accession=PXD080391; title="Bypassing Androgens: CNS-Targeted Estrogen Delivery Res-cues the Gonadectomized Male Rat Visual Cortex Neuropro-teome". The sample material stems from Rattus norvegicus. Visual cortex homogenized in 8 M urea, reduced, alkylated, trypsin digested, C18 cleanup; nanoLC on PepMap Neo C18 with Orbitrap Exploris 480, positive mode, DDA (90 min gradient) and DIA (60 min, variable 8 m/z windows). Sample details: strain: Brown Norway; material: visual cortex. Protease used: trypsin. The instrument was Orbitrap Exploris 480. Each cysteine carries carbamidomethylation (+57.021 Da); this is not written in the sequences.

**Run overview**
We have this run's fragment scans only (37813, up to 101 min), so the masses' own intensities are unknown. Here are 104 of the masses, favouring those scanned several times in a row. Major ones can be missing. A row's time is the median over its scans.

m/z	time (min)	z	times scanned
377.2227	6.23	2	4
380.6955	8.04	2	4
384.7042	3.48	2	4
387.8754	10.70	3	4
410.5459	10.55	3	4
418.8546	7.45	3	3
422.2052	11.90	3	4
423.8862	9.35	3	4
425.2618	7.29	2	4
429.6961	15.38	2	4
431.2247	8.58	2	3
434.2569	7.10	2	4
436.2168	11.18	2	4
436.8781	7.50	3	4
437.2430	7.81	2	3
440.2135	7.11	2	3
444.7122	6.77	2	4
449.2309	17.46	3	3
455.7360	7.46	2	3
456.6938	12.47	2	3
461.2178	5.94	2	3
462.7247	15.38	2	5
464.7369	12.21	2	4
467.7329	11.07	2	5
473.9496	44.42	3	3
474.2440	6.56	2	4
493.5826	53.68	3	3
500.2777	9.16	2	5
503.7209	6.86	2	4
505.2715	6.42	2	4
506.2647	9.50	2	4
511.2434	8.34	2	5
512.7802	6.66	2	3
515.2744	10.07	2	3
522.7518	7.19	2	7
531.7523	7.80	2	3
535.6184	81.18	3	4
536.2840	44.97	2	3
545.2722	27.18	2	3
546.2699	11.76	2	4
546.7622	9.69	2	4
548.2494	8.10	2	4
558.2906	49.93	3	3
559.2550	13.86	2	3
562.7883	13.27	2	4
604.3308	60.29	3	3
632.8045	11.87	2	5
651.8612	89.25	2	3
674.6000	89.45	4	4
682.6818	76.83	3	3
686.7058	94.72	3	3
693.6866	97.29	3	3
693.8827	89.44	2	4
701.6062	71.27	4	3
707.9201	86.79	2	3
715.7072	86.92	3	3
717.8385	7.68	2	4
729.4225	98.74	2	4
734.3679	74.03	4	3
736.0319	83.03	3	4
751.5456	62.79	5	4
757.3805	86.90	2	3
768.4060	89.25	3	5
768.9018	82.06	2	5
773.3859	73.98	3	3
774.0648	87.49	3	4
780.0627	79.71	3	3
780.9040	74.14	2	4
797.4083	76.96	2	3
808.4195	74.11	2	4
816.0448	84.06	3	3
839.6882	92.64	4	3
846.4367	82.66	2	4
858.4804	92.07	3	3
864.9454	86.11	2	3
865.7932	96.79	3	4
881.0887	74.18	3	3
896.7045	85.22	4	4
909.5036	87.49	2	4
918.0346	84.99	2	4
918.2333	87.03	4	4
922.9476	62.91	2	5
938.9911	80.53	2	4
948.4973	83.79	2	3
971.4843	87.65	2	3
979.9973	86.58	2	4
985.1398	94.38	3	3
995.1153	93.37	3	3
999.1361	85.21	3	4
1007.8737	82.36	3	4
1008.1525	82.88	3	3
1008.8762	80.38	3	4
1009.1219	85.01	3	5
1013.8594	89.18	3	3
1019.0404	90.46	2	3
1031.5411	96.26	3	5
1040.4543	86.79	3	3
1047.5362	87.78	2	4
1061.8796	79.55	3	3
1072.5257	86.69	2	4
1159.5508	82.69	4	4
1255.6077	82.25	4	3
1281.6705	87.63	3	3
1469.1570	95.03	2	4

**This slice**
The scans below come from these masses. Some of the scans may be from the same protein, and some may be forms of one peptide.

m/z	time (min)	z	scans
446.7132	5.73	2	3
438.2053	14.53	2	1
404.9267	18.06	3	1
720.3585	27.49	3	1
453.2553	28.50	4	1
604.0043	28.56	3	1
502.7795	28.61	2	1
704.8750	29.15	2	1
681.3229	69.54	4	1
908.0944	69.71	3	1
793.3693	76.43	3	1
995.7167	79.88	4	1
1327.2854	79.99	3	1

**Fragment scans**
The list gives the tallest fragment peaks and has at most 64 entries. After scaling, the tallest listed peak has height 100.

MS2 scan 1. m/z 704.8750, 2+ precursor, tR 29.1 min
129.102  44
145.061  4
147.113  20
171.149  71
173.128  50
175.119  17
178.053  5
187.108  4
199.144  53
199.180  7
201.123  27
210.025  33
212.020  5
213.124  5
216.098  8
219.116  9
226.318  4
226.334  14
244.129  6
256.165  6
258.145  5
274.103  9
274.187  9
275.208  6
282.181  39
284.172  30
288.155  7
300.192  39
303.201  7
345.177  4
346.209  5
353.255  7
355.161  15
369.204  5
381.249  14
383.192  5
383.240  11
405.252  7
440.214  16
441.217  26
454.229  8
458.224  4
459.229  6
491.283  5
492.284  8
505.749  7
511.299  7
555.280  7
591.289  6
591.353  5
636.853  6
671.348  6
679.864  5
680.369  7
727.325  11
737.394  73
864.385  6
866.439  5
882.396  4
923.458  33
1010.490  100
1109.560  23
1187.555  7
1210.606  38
Best candidate: VVTVSGEPEQVHK
Conf.: 0.99
Alternative assignments: none in contention
Interpreted peaks: 147.113 y(1), 284.172 y(2), 383.240 y(3), 511.299 y(4), 737.394 y(6), 369.204 y(6)²⁺, 866.439 y(7), 923.458 y(8), 1010.490 y(9), 505.749 y(9)²⁺, 1109.560 y(10), 555.280 y(10)²⁺, 1210.606 y(11), 199.144 b(2), 300.192 b(3), 129.102 y(1)-H2O, 282.181 b(3)-H2O, 381.249 b(4)-H2O, 171.149 a(2), 145.061 int(SG), 173.128 int(VT-CO), 187.108 int(VS), 201.123 int(VT), 244.129 int(VSG), 274.103 int(SGE), 288.155 int(TVS), 345.177 int(TVSG), 355.161 int(PEQ), 454.229 int(PEQV), 591.289 int(PEQVH)

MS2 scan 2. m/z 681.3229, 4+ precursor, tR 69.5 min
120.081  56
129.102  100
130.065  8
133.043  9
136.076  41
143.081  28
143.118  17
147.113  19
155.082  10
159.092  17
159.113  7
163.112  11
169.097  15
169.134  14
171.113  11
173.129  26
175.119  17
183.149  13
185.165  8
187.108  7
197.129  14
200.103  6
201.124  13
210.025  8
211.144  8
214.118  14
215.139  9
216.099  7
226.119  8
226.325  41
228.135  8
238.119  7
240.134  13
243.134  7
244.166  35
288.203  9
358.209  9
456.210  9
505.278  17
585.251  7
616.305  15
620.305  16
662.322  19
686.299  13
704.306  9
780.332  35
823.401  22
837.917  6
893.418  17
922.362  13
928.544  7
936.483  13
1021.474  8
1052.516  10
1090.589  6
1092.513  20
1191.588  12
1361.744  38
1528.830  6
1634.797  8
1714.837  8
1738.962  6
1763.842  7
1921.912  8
Best candidate: ESKEETPGTEWEKVAQLCDFNPK
Conf.: 0.99
Alternative assignments: none in contention
Interpreted peaks: 147.113 y(1), 244.166 y(2), 358.209 y(3), 505.278 y(4), 620.305 y(5), 780.332 y(6), 893.418 y(7), 1021.474 y(8), 1092.513 y(9), 1191.588 y(10), 1634.797 y(13), 1763.842 y(14), 1921.912 y(16), 704.306 b(6), 129.102 y(1)-H2O, 456.210 b(4)-H2O, 585.251 b(5)-H2O, 686.299 b(6)-H2O, 120.081 imm(F), 133.043 imm(C(cam)), 159.092 imm(W)

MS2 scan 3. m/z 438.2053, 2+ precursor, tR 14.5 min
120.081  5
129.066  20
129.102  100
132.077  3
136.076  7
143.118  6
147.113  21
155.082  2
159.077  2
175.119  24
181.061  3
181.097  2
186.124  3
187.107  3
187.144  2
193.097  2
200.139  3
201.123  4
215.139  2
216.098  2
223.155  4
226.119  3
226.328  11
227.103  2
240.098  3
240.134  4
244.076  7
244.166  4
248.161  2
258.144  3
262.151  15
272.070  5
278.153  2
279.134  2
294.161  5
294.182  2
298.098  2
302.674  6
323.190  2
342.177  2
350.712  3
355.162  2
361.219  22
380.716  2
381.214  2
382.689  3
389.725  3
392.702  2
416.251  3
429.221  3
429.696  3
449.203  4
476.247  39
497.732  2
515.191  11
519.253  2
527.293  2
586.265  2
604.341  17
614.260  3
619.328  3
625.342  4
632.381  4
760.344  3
Best candidate: [Gln->pyro-Glu]-QCKDVSR
Conf.: 0.99
Alternative assignments: none in contention
Interpreted peaks: 175.119 y(1), 262.151 y(2), 361.219 y(3), 476.247 y(4), 604.341 y(5), 302.674 y(5)²⁺, 382.689 y(6)²⁺, 272.070 b(2), 515.191 b(4), 614.260 b(5), 294.161 y(5)-NH3²⁺, 244.076 a(2), 586.265 a(5), 429.696 precursor-NH3²⁺

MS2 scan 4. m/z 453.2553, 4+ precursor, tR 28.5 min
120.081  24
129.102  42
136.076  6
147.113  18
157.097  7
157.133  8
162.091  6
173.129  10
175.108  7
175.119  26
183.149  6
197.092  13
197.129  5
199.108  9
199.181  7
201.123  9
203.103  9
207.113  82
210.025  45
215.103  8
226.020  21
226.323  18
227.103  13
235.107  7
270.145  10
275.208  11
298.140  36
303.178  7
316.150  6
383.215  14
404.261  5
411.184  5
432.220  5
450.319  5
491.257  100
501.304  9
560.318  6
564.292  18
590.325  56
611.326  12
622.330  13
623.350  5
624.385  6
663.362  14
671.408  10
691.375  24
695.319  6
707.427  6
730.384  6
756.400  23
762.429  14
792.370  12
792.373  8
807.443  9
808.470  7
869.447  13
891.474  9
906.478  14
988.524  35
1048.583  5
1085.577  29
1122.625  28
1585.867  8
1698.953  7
Best candidate: KRPLETPPEVVCTKR
Conf.: 0.99
Alternative assignments: none in contention
Interpreted peaks: 175.119 y(1), 404.261 y(3), 564.292 y(4), 663.362 y(5), 762.429 y(6), 891.474 y(7), 988.524 y(8), 1085.577 y(9), 624.385 b(5), 1048.583 b(9), 707.427 b(6)-H2O

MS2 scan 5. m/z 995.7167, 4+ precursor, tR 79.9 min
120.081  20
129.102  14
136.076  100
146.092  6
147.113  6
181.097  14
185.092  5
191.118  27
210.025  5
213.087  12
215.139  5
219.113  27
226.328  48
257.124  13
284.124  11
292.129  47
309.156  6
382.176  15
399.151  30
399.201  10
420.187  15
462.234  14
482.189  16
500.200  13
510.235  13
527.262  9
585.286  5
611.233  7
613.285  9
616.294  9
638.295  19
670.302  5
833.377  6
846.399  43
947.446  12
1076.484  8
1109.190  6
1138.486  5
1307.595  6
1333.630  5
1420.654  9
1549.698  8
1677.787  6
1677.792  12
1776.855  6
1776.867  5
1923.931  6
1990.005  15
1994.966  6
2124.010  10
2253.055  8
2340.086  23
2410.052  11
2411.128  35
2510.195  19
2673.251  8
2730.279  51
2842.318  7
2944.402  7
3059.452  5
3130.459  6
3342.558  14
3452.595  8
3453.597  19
Best candidate: AFYQQPDADTIGYVASEEAFVKESKEETPGTEWEK
Conf.: 0.99
Alternative assignments: none in contention
Interpreted peaks: 147.113 y(1), 462.234 y(3), 846.399 y(7), 947.446 y(8), 1076.484 y(9), 1333.630 y(11), 1420.654 y(12), 1549.698 y(13), 1677.792 y(14), 1776.867 y(15), 1923.931 y(16), 1994.966 y(17), 2124.010 y(18), 2253.055 y(19), 2340.086 y(20), 2411.128 y(21), 2510.195 y(22), 2673.251 y(23), 2730.279 y(24), 2944.402 y(26), 3059.452 y(27), 3130.459 y(28), 3342.558 y(30), 219.113 b(2), 382.176 b(3), 510.235 b(4), 638.295 b(5), 1307.595 b(12), 129.102 y(1)-H2O, 3452.595 y(31)-H2O, 3453.597 y(31)-NH3, 191.118 a(2), 185.092 int(PD-CO), 213.087 int(PD), 215.139 int(TI), 257.124 int(QQ), 284.124 int(PDA), 292.129 int(YQ), 399.151 int(PDAD), 420.187 int(YQQ), 500.200 int(PDADT), 613.285 int(PDADTI), 120.081 imm(F), 136.076 imm(Y)

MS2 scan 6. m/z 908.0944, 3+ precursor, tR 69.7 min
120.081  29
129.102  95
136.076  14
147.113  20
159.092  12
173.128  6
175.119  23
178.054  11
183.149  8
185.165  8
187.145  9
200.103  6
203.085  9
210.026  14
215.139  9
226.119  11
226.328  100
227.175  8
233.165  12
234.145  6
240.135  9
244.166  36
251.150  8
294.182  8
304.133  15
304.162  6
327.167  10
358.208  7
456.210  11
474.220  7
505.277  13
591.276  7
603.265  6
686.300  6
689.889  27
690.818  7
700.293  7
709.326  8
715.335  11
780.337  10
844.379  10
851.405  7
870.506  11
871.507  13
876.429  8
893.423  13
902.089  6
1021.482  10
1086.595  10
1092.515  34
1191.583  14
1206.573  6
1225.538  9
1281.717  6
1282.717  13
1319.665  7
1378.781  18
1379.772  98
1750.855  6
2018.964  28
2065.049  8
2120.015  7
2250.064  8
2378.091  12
Same neutral mass as scan 2, in a different charge state and at about the same time. The peaks in common include scan 2's y(2), y(3), y(4), y(6), y(7), y(8), y(9) and y(10).
Best candidate: ESKEETPGTEWEKVAQLCDFNPK
Conf.: 0.99
Alternative assignments: none in contention
Interpreted peaks: 147.113 y(1), 244.166 y(2), 358.208 y(3), 505.277 y(4), 780.337 y(6), 893.423 y(7), 1021.482 y(8), 1092.515 y(9), 1191.583 y(10), 2018.964 y(17), 2120.015 y(18), 2378.091 y(20), 474.220 b(4), 603.265 b(5), 851.405 b(15)²⁺, 129.102 y(1)-H2O, 327.167 b(3)-H2O, 456.210 b(4)-H2O, 686.300 b(6)-H2O, 902.089 precursor-H2O³⁺, 700.293 int(PGTEWE), 120.081 imm(F), 159.092 imm(W)

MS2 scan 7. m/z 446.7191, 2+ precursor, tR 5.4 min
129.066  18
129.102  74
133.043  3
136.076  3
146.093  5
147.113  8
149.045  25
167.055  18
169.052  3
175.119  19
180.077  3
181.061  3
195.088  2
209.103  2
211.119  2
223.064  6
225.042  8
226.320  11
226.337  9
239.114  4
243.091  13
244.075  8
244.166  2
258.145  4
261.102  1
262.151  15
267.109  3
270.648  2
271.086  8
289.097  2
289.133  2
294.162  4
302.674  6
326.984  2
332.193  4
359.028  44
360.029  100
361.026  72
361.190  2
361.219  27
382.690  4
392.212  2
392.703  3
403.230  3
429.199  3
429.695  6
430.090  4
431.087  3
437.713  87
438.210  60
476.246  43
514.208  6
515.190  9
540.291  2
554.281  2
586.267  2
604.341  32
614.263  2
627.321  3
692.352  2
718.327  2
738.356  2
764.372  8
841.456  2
Relative to scan 3, this peptide measures about 17.03 Da heavier. Shared peaks include that scan's y(1), y(2), y(3), y(4), y(5), y(5)²⁺ and y(6)²⁺. Moved by the same mass: that scan's b(2) to 289.097.
Best candidate: QCKDVSR
Conf.: 0.99
Alternative assignments: none in contention
Interpreted peaks: 175.119 y(1), 262.151 y(2), 361.219 y(3), 476.246 y(4), 604.341 y(5), 302.674 y(5)²⁺, 764.372 y(6), 382.690 y(6)²⁺, 289.097 b(2), 294.162 y(5)-NH3²⁺, 271.086 b(2)-H2O, 514.208 b(4)-H2O, 515.190 b(4)-NH3, 614.263 b(5)-NH3, 261.102 a(2), 437.713 precursor-H2O²⁺, 438.210 precursor-NH3²⁺, 133.043 imm(C(cam))
Likely interfering peptide: KTHETLSHAGQK, 3+, precursor 446.24. Ions: 147.113 y(1), 332.193 y(3), 403.230 y(4), 540.291 y(5), 627.321 y(6), 841.456 y(8)

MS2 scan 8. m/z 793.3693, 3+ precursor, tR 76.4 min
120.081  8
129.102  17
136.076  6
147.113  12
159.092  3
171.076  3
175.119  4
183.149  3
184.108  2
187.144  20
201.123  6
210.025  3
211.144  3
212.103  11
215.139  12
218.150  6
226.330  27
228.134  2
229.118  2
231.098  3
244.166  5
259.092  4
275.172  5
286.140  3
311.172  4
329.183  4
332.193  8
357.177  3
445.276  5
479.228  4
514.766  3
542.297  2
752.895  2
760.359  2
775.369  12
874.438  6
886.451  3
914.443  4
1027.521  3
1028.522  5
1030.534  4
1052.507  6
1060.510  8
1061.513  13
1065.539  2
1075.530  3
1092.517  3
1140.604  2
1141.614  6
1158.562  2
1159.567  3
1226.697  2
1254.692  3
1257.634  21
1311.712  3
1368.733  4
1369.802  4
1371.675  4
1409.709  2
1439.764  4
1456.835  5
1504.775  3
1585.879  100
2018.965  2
Against scan 6, the neutral mass is about 344.18 Da lighter. Recurring here: scan 6's y(1), y(2), y(9) and y(17). Moved by the same mass: that scan's b(5) to 259.092 (b(2) here).
Best candidate: EETPGTEWEKVAQLCDFNPK
Conf.: 0.90
Alternative assignments: none in contention
Interpreted peaks: 147.113 y(1), 244.166 y(2), 1092.517 y(9), 2018.965 y(17), 1060.510 y(18)²⁺, 259.092 b(2), 129.102 y(1)-H2O, 231.098 a(2), 120.081 imm(F), 159.092 imm(W)

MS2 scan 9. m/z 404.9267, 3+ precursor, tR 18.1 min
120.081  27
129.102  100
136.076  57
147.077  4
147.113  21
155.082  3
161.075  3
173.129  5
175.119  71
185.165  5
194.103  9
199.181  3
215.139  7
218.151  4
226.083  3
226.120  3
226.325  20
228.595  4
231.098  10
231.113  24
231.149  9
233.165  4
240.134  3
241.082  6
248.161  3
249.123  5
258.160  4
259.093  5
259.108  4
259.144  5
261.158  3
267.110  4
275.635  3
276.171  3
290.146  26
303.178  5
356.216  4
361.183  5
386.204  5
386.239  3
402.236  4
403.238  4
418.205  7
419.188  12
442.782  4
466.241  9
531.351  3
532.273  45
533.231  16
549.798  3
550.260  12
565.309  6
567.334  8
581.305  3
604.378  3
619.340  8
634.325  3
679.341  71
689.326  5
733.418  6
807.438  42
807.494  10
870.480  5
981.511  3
Best candidate: KTVPQKVTIAK
Conf.: 0.90
Alternative assignments: none in contention
Interpreted peaks: 147.113 y(1), 218.151 y(2), 531.351 y(5), 442.782 y(8)²⁺, 129.102 y(1)-H2O

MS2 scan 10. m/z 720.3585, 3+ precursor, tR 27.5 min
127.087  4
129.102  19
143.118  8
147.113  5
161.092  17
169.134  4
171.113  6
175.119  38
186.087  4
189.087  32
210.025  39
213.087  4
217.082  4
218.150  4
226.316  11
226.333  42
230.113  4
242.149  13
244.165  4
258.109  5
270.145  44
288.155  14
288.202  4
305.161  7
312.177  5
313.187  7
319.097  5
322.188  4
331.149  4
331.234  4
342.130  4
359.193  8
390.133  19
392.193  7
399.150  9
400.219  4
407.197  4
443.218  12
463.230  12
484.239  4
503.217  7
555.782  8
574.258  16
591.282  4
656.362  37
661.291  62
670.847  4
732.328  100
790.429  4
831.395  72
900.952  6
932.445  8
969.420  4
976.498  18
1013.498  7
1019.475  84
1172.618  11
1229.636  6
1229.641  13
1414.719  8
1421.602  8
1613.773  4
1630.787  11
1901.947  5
Best candidate: QETGISEGQGPVGEEEEKKK
Conf.: 0.90
Alternative assignments: none in contention
Interpreted peaks: 147.113 y(1), 790.429 y(6), 976.498 y(8), 1172.618 y(10), 1229.636 y(11), 1414.719 y(13), 1630.787 y(15), 900.952 y(17)²⁺, 1901.947 y(18), 258.109 b(2), 129.102 y(1)-H2O, 1613.773 y(15)-NH3, 342.130 b(3)-NH3, 399.150 b(4)-NH3, 969.420 b(10)-H2O, 230.113 a(2)

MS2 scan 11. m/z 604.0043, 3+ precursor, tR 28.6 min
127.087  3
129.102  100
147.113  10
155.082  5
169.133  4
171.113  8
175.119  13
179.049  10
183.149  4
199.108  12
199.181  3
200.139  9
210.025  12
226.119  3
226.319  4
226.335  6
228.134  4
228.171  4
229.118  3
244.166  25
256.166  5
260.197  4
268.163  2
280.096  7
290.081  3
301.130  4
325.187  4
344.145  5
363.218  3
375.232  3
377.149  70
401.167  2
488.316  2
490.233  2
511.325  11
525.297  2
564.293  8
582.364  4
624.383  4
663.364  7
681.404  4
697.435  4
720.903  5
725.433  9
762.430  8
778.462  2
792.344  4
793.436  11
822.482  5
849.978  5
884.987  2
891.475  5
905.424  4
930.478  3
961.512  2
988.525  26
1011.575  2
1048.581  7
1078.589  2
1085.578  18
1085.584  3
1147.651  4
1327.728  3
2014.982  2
Same neutral mass as scan 4, at another charge and at about the same time. Recurring here: scan 4's b(9), y(1), y(4), y(5), y(6), y(7), y(8) and y(9).
Best candidate: KRPLETPPEVVCTKR
Conf.: 0.99
Alternative assignments: none in contention
Interpreted peaks: 175.119 y(1), 564.293 y(4), 663.364 y(5), 762.430 y(6), 891.475 y(7), 988.525 y(8), 1085.578 y(9), 624.383 b(5), 725.433 b(6), 363.218 b(6)²⁺, 822.482 b(7), 1048.581 b(9), 1147.651 b(10), 697.435 a(6)

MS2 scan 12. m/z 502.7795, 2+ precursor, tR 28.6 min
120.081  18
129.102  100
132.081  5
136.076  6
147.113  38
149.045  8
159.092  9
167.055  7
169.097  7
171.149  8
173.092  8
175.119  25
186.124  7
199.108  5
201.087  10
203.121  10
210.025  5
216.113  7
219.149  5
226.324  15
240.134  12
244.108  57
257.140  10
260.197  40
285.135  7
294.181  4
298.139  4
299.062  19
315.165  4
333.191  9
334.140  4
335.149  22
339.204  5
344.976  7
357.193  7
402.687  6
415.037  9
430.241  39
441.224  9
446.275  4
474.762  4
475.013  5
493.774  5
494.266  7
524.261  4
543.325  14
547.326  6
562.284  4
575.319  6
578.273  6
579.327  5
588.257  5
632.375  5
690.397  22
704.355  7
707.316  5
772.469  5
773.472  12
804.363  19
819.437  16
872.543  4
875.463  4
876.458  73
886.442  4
Best candidate: KGEFLPGTR
Conf.: 0.99
Alternative assignments: none in contention
Interpreted peaks: 175.119 y(1), 333.191 y(3), 430.241 y(4), 543.325 y(5), 690.397 y(6), 819.437 y(7), 876.458 y(8), 186.124 b(2), 315.165 b(3), 575.319 b(5), 169.097 b(2)-NH3, 298.139 b(3)-NH3, 547.326 a(5), 493.774 precursor-H2O²⁺, 494.266 precursor-NH3²⁺, 334.140 int(GEF), 120.081 imm(F)
Likely interfering peptide: HFVGM[Oxidation]LPEKDCR, 3+, precursor 502.24. Ions: 285.135 b(2), 335.149 y(2), 441.224 b(4), 578.273 y(4), 588.257 b(5), 707.316 y(5), 804.363 y(6)

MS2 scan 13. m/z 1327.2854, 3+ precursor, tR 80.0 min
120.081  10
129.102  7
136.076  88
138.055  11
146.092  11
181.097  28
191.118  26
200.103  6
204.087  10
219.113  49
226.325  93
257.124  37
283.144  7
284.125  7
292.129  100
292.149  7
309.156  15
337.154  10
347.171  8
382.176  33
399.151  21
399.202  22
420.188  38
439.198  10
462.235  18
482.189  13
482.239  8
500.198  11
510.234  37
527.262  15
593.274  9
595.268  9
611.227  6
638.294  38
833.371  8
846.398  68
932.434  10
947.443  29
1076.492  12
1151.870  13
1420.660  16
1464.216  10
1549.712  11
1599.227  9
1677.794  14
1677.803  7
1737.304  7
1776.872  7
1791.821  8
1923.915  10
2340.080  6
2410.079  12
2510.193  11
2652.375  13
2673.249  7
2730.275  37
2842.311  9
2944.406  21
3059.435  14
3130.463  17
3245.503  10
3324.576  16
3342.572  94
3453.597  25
The same neutral mass as scan 5, in a different charge state and at about the same time. Shared peaks include that scan's y(20), y(22), y(23), y(24), y(26), y(27), y(28) and y(30).
Best candidate: AFYQQPDADTIGYVASEEAFVKESKEETPGTEWEK
Conf.: 0.99
Alternative assignments: none in contention
Interpreted peaks: 462.235 y(3), 846.398 y(7), 947.443 y(8), 1076.492 y(9), 1420.660 y(12), 1549.712 y(13), 1677.794 y(14), 1776.872 y(15), 2340.080 y(20), 2510.193 y(22), 2673.249 y(23), 2730.275 y(24), 2944.406 y(26), 3059.435 y(27), 3130.463 y(28), 3245.503 y(29), 3342.572 y(30), 219.113 b(2), 382.176 b(3), 510.234 b(4), 638.294 b(5), 129.102 y(1)-H2O, 3453.597 y(31)-NH3, 191.118 a(2), 482.239 a(4), 257.124 int(QQ), 284.125 int(PDA), 292.129 int(YQ), 399.151 int(PDAD), 420.188 int(YQQ), 439.198 int(FYQ), 500.198 int(PDADT), 120.081 imm(F), 136.076 imm(Y)

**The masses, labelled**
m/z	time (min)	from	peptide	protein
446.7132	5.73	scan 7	QCKDVSR	Cltb
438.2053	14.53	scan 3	[Gln->pyro-Glu]-QCKDVSR	Cltb
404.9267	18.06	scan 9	KTVPQKVTIAK	Denr
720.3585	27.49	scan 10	QETGISEGQGPVGEEEEKKK	Denr
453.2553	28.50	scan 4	KRPLETPPEVVCTKR	Nova2
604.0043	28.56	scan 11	KRPLETPPEVVCTKR	Nova2
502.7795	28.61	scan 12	KGEFLPGTR	Nova2
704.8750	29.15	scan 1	VVTVSGEPEQVHK	Nova2
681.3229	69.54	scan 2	ESKEETPGTEWEKVAQLCDFNPK	Cltb
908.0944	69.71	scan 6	ESKEETPGTEWEKVAQLCDFNPK	Cltb
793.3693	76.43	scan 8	EETPGTEWEKVAQLCDFNPK	Cltb
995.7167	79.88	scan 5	AFYQQPDADTIGYVASEEAFVKESKEETPGTEWEK	Cltb
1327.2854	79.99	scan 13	AFYQQPDADTIGYVASEEAFVKESKEETPGTEWEK	Cltb

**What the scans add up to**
- Scans 1, 4, 11 and 12: 3 peptides of NOVA alternative splicing regulator 2 (Nova2, F1M4H5). These scans cover residues 74-88, 243-255 and 509-517 of its 656 residues.
- Scans 2, 3, 5, 6, 7, 8 and 13: 4 peptides of Clathrin light chain B (Cltb, P08082). These scans cover residues 160-204 and 208-214 of its 229 residues.
- Scans 9 and 10: 2 peptides of Density-regulated protein (Denr, B0BNB2). These scans cover residues 72-91 and 105-115 of its 194 residues.